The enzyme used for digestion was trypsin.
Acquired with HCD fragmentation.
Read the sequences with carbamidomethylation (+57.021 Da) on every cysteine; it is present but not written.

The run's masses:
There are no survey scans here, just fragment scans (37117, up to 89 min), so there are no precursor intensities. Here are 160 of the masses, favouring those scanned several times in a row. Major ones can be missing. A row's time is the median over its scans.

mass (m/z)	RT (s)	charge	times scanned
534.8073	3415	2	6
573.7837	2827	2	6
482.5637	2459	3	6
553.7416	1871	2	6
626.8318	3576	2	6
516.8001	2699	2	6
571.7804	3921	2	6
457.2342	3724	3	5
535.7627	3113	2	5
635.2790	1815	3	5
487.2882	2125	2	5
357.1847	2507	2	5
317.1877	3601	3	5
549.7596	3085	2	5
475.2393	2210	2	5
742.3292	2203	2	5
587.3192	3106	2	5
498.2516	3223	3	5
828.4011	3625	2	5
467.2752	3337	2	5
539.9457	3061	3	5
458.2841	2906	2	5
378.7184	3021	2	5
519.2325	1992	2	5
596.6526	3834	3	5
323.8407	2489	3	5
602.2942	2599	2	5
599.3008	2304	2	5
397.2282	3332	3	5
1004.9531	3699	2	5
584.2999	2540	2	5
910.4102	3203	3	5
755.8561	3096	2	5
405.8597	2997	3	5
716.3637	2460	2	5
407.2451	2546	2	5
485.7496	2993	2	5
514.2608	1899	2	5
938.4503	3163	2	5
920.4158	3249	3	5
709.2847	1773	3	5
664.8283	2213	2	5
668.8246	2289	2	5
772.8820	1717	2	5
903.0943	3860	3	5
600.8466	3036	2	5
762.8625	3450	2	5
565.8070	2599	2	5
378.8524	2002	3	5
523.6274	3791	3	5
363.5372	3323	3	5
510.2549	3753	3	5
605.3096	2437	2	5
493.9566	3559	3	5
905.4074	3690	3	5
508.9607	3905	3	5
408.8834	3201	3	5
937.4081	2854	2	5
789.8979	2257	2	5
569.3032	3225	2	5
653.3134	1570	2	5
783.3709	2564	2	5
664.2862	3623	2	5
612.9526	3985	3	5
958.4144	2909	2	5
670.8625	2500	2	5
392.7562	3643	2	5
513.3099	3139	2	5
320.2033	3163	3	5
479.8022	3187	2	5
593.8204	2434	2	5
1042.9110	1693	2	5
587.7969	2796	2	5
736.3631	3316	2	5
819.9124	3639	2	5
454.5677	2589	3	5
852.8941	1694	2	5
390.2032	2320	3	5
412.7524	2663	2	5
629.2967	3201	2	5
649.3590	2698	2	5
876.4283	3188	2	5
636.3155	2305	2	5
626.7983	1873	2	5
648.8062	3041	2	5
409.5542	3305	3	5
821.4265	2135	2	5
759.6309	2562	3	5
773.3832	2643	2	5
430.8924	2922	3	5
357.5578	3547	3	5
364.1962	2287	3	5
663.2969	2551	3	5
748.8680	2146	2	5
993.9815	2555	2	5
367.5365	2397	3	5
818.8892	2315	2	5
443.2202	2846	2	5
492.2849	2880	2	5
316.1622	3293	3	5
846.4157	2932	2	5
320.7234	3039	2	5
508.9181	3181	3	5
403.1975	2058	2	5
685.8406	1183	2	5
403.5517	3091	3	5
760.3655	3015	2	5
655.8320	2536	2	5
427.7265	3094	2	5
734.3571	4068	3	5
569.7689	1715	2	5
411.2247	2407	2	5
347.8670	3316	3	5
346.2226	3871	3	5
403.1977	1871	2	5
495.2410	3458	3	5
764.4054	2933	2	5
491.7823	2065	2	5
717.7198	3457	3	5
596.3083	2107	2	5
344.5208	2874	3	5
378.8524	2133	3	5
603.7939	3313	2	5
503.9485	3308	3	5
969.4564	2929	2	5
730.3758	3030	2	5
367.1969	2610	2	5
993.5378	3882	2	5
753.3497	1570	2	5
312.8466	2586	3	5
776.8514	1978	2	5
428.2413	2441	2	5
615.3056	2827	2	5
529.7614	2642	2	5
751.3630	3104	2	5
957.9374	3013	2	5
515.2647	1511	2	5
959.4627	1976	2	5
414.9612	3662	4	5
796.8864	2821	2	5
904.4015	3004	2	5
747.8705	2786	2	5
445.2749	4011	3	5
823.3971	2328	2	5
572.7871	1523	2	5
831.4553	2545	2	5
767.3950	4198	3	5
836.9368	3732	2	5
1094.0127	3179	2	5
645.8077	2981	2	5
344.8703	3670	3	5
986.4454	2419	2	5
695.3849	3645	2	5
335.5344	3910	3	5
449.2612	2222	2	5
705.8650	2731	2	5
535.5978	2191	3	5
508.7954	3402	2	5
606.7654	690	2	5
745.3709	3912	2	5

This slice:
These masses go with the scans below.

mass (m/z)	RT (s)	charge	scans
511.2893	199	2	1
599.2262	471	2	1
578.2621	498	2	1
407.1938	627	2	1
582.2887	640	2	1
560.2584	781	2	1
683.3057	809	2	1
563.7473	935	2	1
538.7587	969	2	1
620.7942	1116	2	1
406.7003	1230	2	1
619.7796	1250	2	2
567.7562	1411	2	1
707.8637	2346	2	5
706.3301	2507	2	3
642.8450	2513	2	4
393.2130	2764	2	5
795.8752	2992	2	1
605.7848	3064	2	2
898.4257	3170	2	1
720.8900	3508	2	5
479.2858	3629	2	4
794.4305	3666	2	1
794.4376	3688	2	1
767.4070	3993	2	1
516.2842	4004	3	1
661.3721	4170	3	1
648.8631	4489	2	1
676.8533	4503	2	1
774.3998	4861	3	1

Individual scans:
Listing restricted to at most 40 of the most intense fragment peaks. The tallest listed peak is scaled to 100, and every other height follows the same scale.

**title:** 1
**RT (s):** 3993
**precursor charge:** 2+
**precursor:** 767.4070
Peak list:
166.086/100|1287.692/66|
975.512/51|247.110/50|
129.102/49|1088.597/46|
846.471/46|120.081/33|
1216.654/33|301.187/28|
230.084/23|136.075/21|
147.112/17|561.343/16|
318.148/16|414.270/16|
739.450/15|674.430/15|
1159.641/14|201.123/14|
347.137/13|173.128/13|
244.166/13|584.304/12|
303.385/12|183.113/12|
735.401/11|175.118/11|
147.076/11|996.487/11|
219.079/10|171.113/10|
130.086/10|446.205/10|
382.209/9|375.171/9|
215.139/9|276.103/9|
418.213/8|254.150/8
Likeliest peptide: VM[+15.9949]AGALEGDIFIGPK [0.99]
Ion assignments: 147.112 is y1; 244.166 is y2; 301.187 is y3; 414.270 is y4; 561.343 is y5; 846.471 is y8; 975.512 is y9; 1088.597 is y10; 1159.641 is y11; 1216.654 is y12; 1287.692 is y13; 247.110 is b2; 318.148 is b3; 375.171 is b4; 446.205 is b5; 129.102 is y1-H2O; 130.086 is y1-NH3; 183.113 is b2-CH4SO; 254.150 is b3-CH4SO; 382.209 is b5-CH4SO; 418.213 is a5; 735.401 is prec-CH4SO++; 171.113 is IG internal; 219.079 is M[+15.9949]A internal; 276.103 is M[+15.9949]AG internal; 347.137 is M[+15.9949]AGA internal; 120.081 is immonium F

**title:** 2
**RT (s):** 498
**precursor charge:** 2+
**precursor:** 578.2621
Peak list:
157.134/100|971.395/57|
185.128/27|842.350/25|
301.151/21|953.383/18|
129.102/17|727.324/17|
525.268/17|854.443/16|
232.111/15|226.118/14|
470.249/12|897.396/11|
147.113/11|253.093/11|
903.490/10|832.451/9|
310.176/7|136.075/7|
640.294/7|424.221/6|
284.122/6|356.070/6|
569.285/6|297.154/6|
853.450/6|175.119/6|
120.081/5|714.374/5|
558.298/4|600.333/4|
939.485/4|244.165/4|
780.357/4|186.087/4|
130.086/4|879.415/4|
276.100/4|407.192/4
Likeliest peptide: AIEDSDTNYK [0.99]
Ion assignments: 147.113 is y1; 310.176 is y2; 424.221 is y3; 525.268 is y4; 640.294 is y5; 727.324 is y6; 842.350 is y7; 971.395 is y8; 185.128 is b2; 129.102 is y1-H2O; 130.086 is y1-NH3; 407.192 is y3-NH3; 953.383 is y8-H2O; 157.134 is a2; 136.075 is immonium Y

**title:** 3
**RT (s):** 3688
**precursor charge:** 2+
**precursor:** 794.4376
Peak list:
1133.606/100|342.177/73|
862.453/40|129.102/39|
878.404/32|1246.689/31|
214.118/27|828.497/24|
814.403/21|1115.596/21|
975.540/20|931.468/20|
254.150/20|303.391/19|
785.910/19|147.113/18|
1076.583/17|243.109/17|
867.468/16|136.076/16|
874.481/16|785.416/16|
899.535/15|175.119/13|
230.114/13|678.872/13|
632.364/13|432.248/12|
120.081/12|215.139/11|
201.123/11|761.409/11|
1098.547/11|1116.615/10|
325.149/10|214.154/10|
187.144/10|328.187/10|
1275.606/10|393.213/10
Likeliest peptide: VNQIGTITESIDAVK [0.99]
Ion assignments: 147.113 is y1; 432.248 is y4; 632.364 is y6; 761.409 is y7; 862.453 is y8; 975.540 is y9; 1076.583 is y10; 1133.606 is y11; 1246.689 is y12; 214.118 is b2; 342.177 is b3; 129.102 is y1-H2O; 1115.596 is y11-H2O; 678.872 is y13-H2O++; 325.149 is b3-NH3; 785.910 is prec-NH3++; 187.144 is TI-CO internal; 201.123 is SI internal; 215.139 is TI internal; 243.109 is NQ internal

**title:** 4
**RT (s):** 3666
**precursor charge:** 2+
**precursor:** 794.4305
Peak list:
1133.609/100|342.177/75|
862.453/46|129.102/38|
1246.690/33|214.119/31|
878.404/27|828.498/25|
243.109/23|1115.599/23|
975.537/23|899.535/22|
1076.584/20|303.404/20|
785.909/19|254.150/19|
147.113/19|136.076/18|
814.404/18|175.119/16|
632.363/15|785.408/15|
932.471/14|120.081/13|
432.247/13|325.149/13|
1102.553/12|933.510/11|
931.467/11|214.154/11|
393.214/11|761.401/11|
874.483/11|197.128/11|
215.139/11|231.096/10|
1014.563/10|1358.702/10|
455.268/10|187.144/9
The same precursor as scan 3 and at about the same time. Shared peaks include scan 3's y4, y6, y7, y8, y9, y10, y11 and y12.
Likeliest peptide: VNQIGTITESIDAVK [0.99]
Ion assignments: 147.113 is y1; 432.247 is y4; 632.363 is y6; 761.401 is y7; 862.453 is y8; 975.537 is y9; 1076.584 is y10; 1133.609 is y11; 1246.690 is y12; 214.119 is b2; 342.177 is b3; 129.102 is y1-H2O; 1115.599 is y11-H2O; 325.149 is b3-NH3; 187.144 is TI-CO internal; 197.128 is TI-H2O internal; 215.139 is TI internal; 231.096 is TE internal; 243.109 is NQ internal

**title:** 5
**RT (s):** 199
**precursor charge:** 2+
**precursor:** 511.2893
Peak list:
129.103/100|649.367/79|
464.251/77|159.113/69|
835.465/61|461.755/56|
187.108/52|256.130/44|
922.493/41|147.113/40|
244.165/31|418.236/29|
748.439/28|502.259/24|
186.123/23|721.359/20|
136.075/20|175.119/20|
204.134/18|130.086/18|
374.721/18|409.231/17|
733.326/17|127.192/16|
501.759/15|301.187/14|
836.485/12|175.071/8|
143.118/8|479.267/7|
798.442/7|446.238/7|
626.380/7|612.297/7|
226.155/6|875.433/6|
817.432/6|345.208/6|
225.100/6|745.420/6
Likeliest peptide: VSSVGKPYGK [0.99]
Ion assignments: 147.113 is y1; 204.134 is y2; 464.251 is y4; 649.367 is y6; 748.439 is y7; 374.721 is y7++; 835.465 is y8; 418.236 is y8++; 922.493 is y9; 461.755 is y9++; 187.108 is b2; 129.103 is y1-H2O; 130.086 is y1-NH3; 186.123 is y2-H2O; 446.238 is y4-H2O; 409.231 is y8-H2O++; 256.130 is b3-H2O; 159.113 is a2; 175.071 is SS internal; 226.155 is KP internal; 136.075 is immonium Y

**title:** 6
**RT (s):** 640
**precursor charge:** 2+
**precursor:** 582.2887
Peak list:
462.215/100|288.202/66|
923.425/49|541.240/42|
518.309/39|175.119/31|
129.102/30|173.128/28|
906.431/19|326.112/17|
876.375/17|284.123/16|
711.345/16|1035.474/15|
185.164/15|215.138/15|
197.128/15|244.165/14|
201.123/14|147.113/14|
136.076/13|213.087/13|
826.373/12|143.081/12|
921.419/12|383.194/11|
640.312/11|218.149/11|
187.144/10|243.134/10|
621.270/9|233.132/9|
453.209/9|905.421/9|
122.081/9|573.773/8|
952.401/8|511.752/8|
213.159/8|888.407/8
Likeliest peptide: KEECITDIR [0.99]
Ion assignments: 175.119 is y1; 288.202 is y2; 906.431 is y7; 1035.474 is y8; 876.375 is b7; 573.773 is prec-NH3++

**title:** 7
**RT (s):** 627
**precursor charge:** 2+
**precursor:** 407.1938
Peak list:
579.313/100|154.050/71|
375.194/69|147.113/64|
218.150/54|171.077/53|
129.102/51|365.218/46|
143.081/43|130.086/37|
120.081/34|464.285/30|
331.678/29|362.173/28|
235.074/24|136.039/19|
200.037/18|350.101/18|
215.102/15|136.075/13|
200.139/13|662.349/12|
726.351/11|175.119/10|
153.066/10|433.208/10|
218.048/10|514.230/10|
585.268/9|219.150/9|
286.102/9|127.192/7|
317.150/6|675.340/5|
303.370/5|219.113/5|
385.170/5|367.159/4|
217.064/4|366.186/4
Likeliest peptide: SM[+15.9949]DVFAK [0.99]
Ion assignments: 147.113 is y1; 218.150 is y2; 365.218 is y3; 464.285 is y4; 579.313 is y5; 726.351 is y6; 235.074 is b2; 350.101 is b3; 129.102 is y1-H2O; 130.086 is y1-NH3; 200.139 is y2-H2O; 662.349 is y6-CH4SO; 171.077 is b2-CH4SO; 217.064 is b2-H2O; 286.102 is b3-CH4SO; 385.170 is b4-CH4SO; 375.194 is prec-CH4SO++; 215.102 is DV internal; 219.113 is FA internal; 362.173 is DVF internal; 433.208 is DVFA internal; 120.081 is immonium F; 219.150 is y2 isotope

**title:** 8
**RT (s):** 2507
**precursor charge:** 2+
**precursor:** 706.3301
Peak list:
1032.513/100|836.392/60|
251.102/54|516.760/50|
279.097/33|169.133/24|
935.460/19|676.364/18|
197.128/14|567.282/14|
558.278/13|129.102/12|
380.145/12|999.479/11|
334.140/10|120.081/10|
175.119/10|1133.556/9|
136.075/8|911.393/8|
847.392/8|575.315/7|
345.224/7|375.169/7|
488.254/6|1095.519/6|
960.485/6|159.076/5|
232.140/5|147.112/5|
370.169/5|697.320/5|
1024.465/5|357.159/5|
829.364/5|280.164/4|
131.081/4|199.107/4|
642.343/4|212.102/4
Likeliest peptide: SAGTAIDM[+15.9949]M[+15.9949]DLVR [0.85]
Ion assignments: 175.119 is y1; 911.393 is y7; 1024.465 is y8; 1095.519 is y9; 159.076 is b2; 847.392 is y7-CH4SO; 960.485 is y8-CH4SO; 370.169 is b5-H2O; 131.081 is a2; 697.320 is prec-H2O++

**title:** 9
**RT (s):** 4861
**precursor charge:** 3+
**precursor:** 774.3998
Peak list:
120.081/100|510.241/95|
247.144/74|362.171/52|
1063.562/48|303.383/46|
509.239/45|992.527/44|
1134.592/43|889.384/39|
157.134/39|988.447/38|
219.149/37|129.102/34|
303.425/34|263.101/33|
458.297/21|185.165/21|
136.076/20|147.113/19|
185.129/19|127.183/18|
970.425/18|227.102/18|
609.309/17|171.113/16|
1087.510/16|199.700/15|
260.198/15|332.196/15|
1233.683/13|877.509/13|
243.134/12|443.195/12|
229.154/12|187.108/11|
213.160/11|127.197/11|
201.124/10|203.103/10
Likeliest peptide: LVTESDEDVVVAADFEDLLLK as its M+1 isotope [0.99]
Ion assignments: 147.113 is y1; 260.198 is y2; 877.509 is y7; 992.527 is y8; 1063.562 is y9; 1134.592 is y10; 1233.683 is y11; 213.160 is b2; 889.384 is b8; 988.447 is b9; 1087.510 is b10; 129.102 is y1-H2O; 970.425 is b9-H2O; 185.165 is a2; 120.081 is immonium F

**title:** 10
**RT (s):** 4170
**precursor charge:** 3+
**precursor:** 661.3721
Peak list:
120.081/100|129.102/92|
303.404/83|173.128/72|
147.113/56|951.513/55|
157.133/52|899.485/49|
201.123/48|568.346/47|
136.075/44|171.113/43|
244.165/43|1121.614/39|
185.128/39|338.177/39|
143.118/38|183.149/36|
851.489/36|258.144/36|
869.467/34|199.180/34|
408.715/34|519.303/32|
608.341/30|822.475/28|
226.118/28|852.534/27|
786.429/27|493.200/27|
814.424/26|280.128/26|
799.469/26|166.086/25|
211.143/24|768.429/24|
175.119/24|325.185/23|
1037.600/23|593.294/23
Likeliest peptide: IAPEEHPILLTEAPLNPK [0.90]
Ion assignments: 147.113 is y1; 244.165 is y2; 568.346 is y5; 768.429 is y7; 869.467 is y8; 786.429 is y14++; 899.485 is y16++; 185.128 is b2; 129.102 is y1-H2O; 157.133 is a2; 325.185 is PLN internal; 493.200 is PEEH internal

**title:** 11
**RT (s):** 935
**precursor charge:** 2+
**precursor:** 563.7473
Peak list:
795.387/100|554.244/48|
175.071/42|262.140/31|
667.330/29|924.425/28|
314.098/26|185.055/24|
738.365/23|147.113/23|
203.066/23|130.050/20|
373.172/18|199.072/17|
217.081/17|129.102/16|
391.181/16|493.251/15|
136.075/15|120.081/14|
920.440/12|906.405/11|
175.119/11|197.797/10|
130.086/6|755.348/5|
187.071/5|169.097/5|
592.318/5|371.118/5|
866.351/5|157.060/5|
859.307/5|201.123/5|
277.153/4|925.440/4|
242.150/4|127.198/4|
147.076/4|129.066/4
Likeliest peptide: DSEGALYEDK [0.99]
Ion assignments: 147.113 is y1; 262.140 is y2; 391.181 is y3; 554.244 is y4; 667.330 is y5; 738.365 is y6; 795.387 is y7; 924.425 is y8; 203.066 is b2; 129.102 is y1-H2O; 130.086 is y1-NH3; 373.172 is y3-H2O; 185.055 is b2-H2O; 314.098 is b3-H2O; 371.118 is b4-H2O; 175.071 is a2; 129.066 is GA internal; 187.071 is EG internal; 199.072 is SE-H2O internal; 217.081 is SE internal; 242.150 is GAL internal; 277.153 is LY internal; 136.075 is immonium Y

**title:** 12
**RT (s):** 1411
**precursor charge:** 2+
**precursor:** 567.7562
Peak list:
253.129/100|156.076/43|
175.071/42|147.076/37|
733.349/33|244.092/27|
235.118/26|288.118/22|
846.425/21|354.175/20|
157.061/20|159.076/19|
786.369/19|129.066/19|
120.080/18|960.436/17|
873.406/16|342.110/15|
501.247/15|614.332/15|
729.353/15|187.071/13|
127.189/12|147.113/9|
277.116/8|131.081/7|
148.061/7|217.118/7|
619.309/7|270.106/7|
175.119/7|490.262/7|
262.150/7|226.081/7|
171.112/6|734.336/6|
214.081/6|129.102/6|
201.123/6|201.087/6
Likeliest peptide: SSSSGDLFTPH [0.99]
Ion assignments: 156.076 is y1; 253.129 is y2; 354.175 is y3; 501.247 is y4; 614.332 is y5; 729.353 is y6; 786.369 is y7; 873.406 is y8; 960.436 is y9; 175.071 is b2; 235.118 is y2-H2O; 157.061 is b2-H2O; 244.092 is b3-H2O; 147.076 is a2; 120.080 is immonium F

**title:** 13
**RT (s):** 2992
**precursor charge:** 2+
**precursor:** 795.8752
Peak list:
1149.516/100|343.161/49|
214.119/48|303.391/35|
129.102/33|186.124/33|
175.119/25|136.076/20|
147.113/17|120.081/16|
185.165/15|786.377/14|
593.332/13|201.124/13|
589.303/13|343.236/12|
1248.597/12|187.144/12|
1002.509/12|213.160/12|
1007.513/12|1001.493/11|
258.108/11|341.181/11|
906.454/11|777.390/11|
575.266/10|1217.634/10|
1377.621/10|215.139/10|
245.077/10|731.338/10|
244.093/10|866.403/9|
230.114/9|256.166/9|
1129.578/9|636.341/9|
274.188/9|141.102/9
Likeliest peptide: NVEVPADDDVFQSR [0.90]
Ion assignments: 175.119 is y1; 636.341 is y5; 866.403 is y7; 1149.516 is y10; 575.266 is y10++; 1248.597 is y11; 1377.621 is y12; 214.119 is b2; 343.161 is b3; 186.124 is a2; 120.081 is immonium F

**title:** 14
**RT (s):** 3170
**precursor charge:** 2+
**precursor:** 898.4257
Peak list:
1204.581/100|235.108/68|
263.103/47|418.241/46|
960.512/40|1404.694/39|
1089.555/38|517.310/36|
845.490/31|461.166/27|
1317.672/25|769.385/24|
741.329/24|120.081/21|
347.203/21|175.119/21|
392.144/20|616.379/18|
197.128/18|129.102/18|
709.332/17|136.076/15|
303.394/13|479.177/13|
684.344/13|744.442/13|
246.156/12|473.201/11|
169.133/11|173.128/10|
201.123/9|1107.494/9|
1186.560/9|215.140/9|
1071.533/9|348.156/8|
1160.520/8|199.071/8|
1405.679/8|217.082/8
Likeliest peptide: DFESLDEDTQVVATAR [0.99]
Ion assignments: 175.119 is y1; 246.156 is y2; 347.203 is y3; 418.241 is y4; 517.310 is y5; 616.379 is y6; 744.442 is y7; 845.490 is y8; 960.512 is y9; 1089.555 is y10; 1204.581 is y11; 1317.672 is y12; 1404.694 is y13; 263.103 is b2; 392.144 is b3; 479.177 is b4; 1186.560 is y11-H2O; 461.166 is b4-H2O; 235.108 is a2; 173.128 is SL-CO internal; 199.071 is ES-H2O internal; 201.123 is SL internal; 217.082 is ES internal; 120.081 is immonium F

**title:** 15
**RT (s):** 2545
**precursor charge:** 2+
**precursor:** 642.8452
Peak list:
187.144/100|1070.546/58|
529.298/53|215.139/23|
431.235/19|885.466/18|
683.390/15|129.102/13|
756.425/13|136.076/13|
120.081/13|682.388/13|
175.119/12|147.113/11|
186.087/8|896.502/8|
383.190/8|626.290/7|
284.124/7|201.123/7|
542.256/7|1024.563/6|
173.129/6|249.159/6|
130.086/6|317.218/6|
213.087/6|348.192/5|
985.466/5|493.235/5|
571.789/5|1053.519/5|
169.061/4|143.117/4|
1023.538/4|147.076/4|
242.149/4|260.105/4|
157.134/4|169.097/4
Likeliest peptide: TIGQENIPDAVK [0.99]
Ion assignments: 147.113 is y1; 317.218 is y3; 529.298 is y5; 756.425 is y7; 885.466 is y8; 1070.546 is y10; 215.139 is b2; 129.102 is y1-H2O; 130.086 is y1-NH3; 1053.519 is y10-NH3; 383.190 is b4-NH3; 187.144 is a2; 186.087 is GQ internal; 213.087 is PD internal; 284.124 is PDA internal

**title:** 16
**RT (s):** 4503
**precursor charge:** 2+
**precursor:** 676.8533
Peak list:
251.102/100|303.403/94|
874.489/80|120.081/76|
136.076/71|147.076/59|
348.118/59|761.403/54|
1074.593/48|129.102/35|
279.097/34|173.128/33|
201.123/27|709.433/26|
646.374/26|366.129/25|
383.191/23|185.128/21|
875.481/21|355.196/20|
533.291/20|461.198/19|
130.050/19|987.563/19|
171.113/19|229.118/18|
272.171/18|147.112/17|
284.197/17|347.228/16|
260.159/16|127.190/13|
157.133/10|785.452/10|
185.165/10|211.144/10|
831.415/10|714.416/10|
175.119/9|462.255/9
Likeliest peptide: DYSILDLADSIK [0.99]
Ion assignments: 147.112 is y1; 347.228 is y3; 462.255 is y4; 533.291 is y5; 646.374 is y6; 761.403 is y7; 874.489 is y8; 987.563 is y9; 1074.593 is y10; 279.097 is b2; 366.129 is b3; 129.102 is y1-H2O; 348.118 is b3-H2O; 461.198 is b4-H2O; 251.102 is a2; 157.133 is LA-CO internal; 173.128 is SI-CO internal; 185.128 is LA internal; 201.123 is SI internal; 229.118 is LD internal; 136.076 is immonium Y

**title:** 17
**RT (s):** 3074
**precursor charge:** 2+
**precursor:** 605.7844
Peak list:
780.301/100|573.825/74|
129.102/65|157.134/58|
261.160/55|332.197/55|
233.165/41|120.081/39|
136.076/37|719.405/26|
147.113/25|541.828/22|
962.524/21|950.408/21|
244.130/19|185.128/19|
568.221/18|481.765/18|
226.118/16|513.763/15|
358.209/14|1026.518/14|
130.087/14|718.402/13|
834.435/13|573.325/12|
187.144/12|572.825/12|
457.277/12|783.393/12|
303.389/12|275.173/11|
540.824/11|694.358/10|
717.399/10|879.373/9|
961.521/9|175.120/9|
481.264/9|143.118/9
Likeliest peptide: IFAVPDTCCK [0.99]
Ion assignments: 147.113 is y1; 568.221 is y4; 780.301 is y6; 879.373 is y7; 950.408 is y8; 261.160 is b2; 332.197 is b3; 129.102 is y1-H2O; 130.087 is y1-NH3; 233.165 is a2; 120.081 is immonium F

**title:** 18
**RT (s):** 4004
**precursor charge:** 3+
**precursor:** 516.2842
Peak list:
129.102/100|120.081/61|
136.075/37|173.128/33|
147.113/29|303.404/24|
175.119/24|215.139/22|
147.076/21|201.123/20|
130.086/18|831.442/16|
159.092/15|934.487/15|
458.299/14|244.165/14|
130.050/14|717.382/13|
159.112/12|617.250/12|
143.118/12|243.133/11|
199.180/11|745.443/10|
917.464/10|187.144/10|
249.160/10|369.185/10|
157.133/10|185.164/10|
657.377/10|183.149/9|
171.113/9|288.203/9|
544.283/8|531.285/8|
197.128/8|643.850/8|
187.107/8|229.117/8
Likeliest peptide: IEELKAEFEPLTK [0.90]
Ion assignments: 147.113 is y1; 458.299 is y4; 934.487 is y8; 717.382 is y12++; 243.133 is b2; 129.102 is y1-H2O; 130.086 is y1-NH3; 917.464 is y8-NH3; 643.850 is y11-H2O++; 215.139 is a2; 120.081 is immonium F

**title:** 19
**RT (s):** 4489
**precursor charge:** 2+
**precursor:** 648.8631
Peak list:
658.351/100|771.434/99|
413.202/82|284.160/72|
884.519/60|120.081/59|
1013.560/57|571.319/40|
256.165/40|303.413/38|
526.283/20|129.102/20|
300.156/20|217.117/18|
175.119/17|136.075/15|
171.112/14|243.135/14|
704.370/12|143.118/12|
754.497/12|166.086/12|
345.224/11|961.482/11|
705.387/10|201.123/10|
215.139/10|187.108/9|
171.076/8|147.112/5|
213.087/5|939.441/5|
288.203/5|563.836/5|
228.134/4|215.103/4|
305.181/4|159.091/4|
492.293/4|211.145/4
Likeliest peptide: [+42.0106]-AGLEILSPEGLR [0.99]
Ion assignments: 175.119 is y1; 288.203 is y2; 345.224 is y3; 571.319 is y5; 658.351 is y6; 771.434 is y7; 884.519 is y8; 1013.560 is y9; 171.076 is b2; 284.160 is b3; 413.202 is b4; 526.283 is b5; 256.165 is a3; 143.118 is GL-CO internal; 171.112 is GL internal; 201.123 is LS internal; 215.139 is LE-CO internal; 243.135 is LE internal; 300.156 is GLE internal

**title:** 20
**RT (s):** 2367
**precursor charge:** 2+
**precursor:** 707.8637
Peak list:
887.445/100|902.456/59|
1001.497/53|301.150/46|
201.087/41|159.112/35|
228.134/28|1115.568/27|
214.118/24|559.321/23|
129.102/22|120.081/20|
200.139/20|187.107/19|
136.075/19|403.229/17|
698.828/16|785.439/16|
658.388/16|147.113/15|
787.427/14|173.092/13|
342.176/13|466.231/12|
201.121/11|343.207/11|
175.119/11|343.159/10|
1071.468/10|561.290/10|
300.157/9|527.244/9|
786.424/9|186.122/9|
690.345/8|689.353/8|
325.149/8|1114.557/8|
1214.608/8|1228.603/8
Likeliest peptide: SVNLNPTQAEVDK [0.99]
Ion assignments: 147.113 is y1; 561.290 is y5; 689.353 is y6; 887.445 is y8; 1001.497 is y9; 1114.557 is y10; 1228.603 is y11; 187.107 is b2; 301.150 is b3; 129.102 is y1-H2O; 159.112 is a2; 300.157 is AEV internal; 342.176 is NLN internal; 527.244 is PTQAE internal

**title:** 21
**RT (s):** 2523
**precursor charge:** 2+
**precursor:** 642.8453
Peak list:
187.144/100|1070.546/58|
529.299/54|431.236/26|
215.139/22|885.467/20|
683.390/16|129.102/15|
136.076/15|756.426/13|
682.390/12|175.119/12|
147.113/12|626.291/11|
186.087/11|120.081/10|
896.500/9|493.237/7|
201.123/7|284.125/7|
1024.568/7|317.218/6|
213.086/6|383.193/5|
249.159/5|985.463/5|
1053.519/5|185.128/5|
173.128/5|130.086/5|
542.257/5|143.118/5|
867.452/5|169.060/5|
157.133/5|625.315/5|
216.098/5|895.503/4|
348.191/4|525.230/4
The same precursor as scan 15 and at about the same time. Recurring here: that scan's b2, y1, y3, y5, y7, y8 and y10.
Likeliest peptide: TIGQENIPDAVK [0.99]
Ion assignments: 147.113 is y1; 317.218 is y3; 529.299 is y5; 756.426 is y7; 885.467 is y8; 1070.546 is y10; 215.139 is b2; 129.102 is y1-H2O; 130.086 is y1-NH3; 867.452 is y8-H2O; 1053.519 is y10-NH3; 383.193 is b4-NH3; 187.144 is a2; 186.087 is GQ internal; 213.086 is PD internal; 284.125 is PDA internal

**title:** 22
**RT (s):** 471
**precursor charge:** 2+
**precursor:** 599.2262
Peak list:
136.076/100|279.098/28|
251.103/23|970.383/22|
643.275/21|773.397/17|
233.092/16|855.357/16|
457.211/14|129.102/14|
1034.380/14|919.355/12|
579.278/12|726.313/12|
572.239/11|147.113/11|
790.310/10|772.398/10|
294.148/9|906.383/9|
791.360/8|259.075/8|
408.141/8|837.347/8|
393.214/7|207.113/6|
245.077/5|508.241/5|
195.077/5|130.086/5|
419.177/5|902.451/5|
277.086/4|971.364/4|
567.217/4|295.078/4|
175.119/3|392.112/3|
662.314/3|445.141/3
Likeliest peptide: YDEM[+15.9949]ADYM[+15.9949]K [0.99]
Ion assignments: 147.113 is y1; 294.148 is y2; 457.211 is y3; 572.239 is y4; 643.275 is y5; 790.310 is y6; 919.355 is y7; 1034.380 is y8; 279.098 is b2; 408.141 is b3; 129.102 is y1-H2O; 130.086 is y1-NH3; 393.214 is y3-CH4SO; 508.241 is y4-CH4SO; 579.278 is y5-CH4SO; 726.313 is y6-CH4SO; 855.357 is y7-CH4SO; 970.383 is y8-CH4SO; 251.103 is a2; 245.077 is DE internal; 259.075 is EM[+15.9949]-H2O internal; 277.086 is EM[+15.9949] internal; 392.112 is DEM[+15.9949] internal; 136.076 is immonium Y

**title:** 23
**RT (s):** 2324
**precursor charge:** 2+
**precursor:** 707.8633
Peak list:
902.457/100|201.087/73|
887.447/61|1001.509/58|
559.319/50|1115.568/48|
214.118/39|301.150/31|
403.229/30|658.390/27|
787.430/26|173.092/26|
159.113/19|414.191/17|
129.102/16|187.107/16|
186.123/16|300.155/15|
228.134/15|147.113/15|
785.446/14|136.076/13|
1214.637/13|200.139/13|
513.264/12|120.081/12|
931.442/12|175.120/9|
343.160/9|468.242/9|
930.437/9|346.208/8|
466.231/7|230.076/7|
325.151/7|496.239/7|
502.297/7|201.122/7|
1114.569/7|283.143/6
The same precursor as scan 20. Shared peaks include that scan's b2, b3, y1, y8 and y10.
Likeliest peptide: SVNLNPTQAEVDK [0.90]
Ion assignments: 147.113 is y1; 887.447 is y8; 1114.569 is y10; 187.107 is b2; 301.150 is b3; 129.102 is y1-H2O; 283.143 is b3-H2O; 159.113 is a2; 300.155 is AEV internal

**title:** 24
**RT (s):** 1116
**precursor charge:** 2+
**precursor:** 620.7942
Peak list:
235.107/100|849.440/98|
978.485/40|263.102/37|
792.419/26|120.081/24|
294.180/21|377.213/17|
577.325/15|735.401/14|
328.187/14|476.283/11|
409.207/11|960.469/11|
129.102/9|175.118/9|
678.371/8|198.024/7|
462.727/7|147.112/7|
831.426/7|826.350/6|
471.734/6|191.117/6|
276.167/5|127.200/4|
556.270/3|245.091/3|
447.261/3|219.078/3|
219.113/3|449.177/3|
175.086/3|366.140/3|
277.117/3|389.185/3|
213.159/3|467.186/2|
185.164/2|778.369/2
Likeliest peptide: DFEGGGTTVTTR [0.99]
Ion assignments: 175.118 is y1; 276.167 is y2; 377.213 is y3; 476.283 is y4; 577.325 is y5; 678.371 is y6; 735.401 is y7; 792.419 is y8; 849.440 is y9; 978.485 is y10; 263.102 is b2; 831.426 is y9-H2O; 960.469 is y10-H2O; 245.091 is b2-H2O; 235.107 is a2; 277.117 is FE internal; 120.081 is immonium F

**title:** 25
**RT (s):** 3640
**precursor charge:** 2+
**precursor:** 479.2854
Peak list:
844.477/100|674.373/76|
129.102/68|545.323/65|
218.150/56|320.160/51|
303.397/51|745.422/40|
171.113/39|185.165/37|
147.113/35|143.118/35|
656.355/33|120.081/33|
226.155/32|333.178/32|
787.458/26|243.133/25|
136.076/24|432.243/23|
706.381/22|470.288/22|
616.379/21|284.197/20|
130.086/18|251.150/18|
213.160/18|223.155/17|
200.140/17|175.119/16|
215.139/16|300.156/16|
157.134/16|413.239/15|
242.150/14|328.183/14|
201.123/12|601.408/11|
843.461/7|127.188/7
Likeliest peptide: LGIELVDAK [0.99]
Ion assignments: 147.113 is y1; 218.150 is y2; 333.178 is y3; 432.243 is y4; 674.373 is y6; 787.458 is y7; 844.477 is y8; 171.113 is b2; 284.197 is b3; 413.239 is b4; 129.102 is y1-H2O; 130.086 is y1-NH3; 200.140 is y2-H2O; 201.123 is y2-NH3; 656.355 is y6-H2O; 143.118 is a2; 185.165 is LV-CO internal; 213.160 is LV internal; 215.139 is IE-CO internal; 243.133 is IE internal; 300.156 is GIE internal

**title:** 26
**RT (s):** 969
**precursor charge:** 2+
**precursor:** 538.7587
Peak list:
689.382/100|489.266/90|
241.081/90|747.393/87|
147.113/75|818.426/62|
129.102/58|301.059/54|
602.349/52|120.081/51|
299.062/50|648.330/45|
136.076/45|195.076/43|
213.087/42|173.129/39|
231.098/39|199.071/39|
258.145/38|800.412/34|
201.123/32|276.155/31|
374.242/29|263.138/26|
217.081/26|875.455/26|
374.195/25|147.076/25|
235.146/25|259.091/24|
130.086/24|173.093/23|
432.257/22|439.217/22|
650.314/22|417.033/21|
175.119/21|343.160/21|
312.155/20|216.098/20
Likeliest peptide: EEESLDNIK [0.99]
Ion assignments: 147.113 is y1; 374.242 is y3; 489.266 is y4; 602.349 is y5; 689.382 is y6; 818.426 is y7; 259.091 is b2; 129.102 is y1-H2O; 130.086 is y1-NH3; 800.412 is y7-H2O; 241.081 is b2-H2O; 231.098 is a2; 343.160 is LDN internal

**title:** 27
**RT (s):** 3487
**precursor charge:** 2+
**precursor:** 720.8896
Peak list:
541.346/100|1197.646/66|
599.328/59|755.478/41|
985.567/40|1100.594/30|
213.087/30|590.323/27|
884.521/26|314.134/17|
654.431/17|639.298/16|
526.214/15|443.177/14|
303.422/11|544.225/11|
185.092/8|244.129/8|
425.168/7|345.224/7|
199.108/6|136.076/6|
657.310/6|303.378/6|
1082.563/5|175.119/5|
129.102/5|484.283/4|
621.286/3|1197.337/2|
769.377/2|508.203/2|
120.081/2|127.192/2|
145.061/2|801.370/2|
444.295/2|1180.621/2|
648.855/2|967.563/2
Likeliest peptide: unassigned

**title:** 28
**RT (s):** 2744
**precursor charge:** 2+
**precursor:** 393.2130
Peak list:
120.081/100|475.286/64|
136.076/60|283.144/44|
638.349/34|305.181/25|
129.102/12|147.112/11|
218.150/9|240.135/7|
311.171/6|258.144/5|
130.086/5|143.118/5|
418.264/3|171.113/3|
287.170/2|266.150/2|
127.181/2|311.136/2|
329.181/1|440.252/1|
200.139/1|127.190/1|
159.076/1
Likeliest peptide: FYGISAK [0.99]
Ion assignments: 147.112 is y1; 218.150 is y2; 305.181 is y3; 418.264 is y4; 475.286 is y5; 638.349 is y6; 311.136 is b2; 129.102 is y1-H2O; 130.086 is y1-NH3; 200.139 is y2-H2O; 287.170 is y3-H2O; 283.144 is a2; 143.118 is GI-CO internal; 159.076 is SA internal; 171.113 is GI internal; 240.135 is GIS-H2O internal; 258.144 is GIS internal; 329.181 is GISA internal; 120.081 is immonium F; 136.076 is immonium Y

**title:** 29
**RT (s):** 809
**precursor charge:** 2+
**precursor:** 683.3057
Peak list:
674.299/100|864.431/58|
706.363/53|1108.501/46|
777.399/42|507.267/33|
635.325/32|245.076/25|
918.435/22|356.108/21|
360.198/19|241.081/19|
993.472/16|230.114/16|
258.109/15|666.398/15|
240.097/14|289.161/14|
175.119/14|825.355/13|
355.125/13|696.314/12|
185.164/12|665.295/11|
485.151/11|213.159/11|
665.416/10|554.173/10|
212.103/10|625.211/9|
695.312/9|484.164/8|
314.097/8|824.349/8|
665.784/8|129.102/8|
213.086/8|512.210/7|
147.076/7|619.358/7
Likeliest peptide: QEDESAAQFANR [0.99]
Ion assignments: 175.119 is y1; 289.161 is y2; 360.198 is y3; 507.267 is y4; 635.325 is y5; 706.363 is y6; 777.399 is y7; 864.431 is y8; 993.472 is y9; 1108.501 is y10; 258.109 is b2; 240.097 is b2-H2O; 241.081 is b2-NH3; 355.125 is b3-H2O; 356.108 is b3-NH3; 484.164 is b4-H2O; 485.151 is b4-NH3; 230.114 is a2; 674.299 is prec-H2O++; 245.076 is ED internal

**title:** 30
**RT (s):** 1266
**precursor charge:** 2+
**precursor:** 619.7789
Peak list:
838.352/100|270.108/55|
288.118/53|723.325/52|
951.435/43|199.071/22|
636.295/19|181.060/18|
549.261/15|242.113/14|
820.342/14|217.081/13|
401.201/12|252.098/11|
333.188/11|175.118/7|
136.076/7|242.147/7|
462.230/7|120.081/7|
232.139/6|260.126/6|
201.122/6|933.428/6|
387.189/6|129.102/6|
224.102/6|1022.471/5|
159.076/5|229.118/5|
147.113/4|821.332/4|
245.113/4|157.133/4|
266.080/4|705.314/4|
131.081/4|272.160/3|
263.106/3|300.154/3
Likeliest peptide: [+42.0106]-SSALDSSSETGR [0.99]
Ion assignments: 175.118 is y1; 232.139 is y2; 333.188 is y3; 462.230 is y4; 549.261 is y5; 636.295 is y6; 723.325 is y7; 838.352 is y8; 951.435 is y9; 1022.471 is y10; 217.081 is b2; 288.118 is b3; 401.201 is b4; 705.314 is y7-H2O; 820.342 is y8-H2O; 821.332 is y8-NH3; 933.428 is y9-H2O; 199.071 is b2-H2O; 270.108 is b3-H2O; 260.126 is a3; 131.081 is SA-CO internal; 159.076 is SA internal; 201.122 is LD-CO internal; 229.118 is LD internal; 272.160 is SAL internal; 300.154 is ALD internal; 387.189 is SALD internal

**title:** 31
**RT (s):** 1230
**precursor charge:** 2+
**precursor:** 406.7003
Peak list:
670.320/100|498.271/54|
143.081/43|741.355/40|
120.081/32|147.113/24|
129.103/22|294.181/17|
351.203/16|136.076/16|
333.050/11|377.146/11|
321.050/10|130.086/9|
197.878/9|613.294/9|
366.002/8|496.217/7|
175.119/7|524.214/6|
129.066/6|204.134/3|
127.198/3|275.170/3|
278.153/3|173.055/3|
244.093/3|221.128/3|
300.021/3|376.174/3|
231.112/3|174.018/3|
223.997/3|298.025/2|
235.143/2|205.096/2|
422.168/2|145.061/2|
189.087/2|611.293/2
Likeliest peptide: AAGDFGFK [0.99]
Ion assignments: 147.113 is y1; 294.181 is y2; 351.203 is y3; 498.271 is y4; 613.294 is y5; 670.320 is y6; 741.355 is y7; 143.081 is b2; 129.103 is y1-H2O; 130.086 is y1-NH3; 129.066 is AG internal; 145.061 is GD-CO internal; 173.055 is GD internal; 205.096 is FG internal; 244.093 is AGD internal; 377.146 is GDFG internal; 120.081 is immonium F

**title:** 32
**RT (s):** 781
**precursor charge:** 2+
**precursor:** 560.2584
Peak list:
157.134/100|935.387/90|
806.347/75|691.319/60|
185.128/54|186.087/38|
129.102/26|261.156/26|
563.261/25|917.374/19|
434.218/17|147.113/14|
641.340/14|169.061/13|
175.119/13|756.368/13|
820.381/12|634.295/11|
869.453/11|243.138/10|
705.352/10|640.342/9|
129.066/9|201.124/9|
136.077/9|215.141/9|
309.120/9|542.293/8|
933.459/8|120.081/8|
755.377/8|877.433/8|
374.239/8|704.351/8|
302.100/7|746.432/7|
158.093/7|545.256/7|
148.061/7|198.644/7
Likeliest peptide: ALEDGAECVR [0.99]
Ion assignments: 175.119 is y1; 434.218 is y3; 563.261 is y4; 634.295 is y5; 691.319 is y6; 806.347 is y7; 935.387 is y8; 185.128 is b2; 158.093 is y1-NH3; 917.374 is y8-H2O; 157.134 is a2; 129.066 is GA internal; 302.100 is EDG internal

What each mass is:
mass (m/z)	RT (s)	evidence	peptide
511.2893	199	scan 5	VSSVGKPYGK
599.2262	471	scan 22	YDEM[+15.9949]ADYM[+15.9949]K
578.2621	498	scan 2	AIEDSDTNYK
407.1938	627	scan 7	SM[+15.9949]DVFAK
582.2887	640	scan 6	KEECITDIR
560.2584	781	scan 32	ALEDGAECVR
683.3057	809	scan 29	QEDESAAQFANR
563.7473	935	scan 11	DSEGALYEDK
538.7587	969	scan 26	EEESLDNIK
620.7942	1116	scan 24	DFEGGGTTVTTR
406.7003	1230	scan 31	AAGDFGFK
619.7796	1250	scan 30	[+42.0106]-SSALDSSSETGR
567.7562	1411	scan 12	SSSSGDLFTPH
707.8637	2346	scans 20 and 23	SVNLNPTQAEVDK
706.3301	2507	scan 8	SAGTAIDM[+15.9949]M[+15.9949]DLVR
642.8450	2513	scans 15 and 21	TIGQENIPDAVK
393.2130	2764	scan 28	FYGISAK
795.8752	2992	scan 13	NVEVPADDDVFQSR
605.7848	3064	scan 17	IFAVPDTCCK
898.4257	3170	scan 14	DFESLDEDTQVVATAR
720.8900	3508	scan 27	unknown
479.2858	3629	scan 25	LGIELVDAK
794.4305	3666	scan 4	VNQIGTITESIDAVK
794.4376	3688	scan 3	VNQIGTITESIDAVK
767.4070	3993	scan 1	VM[+15.9949]AGALEGDIFIGPK
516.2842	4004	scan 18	IEELKAEFEPLTK
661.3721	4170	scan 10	IAPEEHPILLTEAPLNPK
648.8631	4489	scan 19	[+42.0106]-AGLEILSPEGLR
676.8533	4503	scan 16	DYSILDLADSIK
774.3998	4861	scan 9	LVTESDEDVVVAADFEDLLLK as its M+1 isotope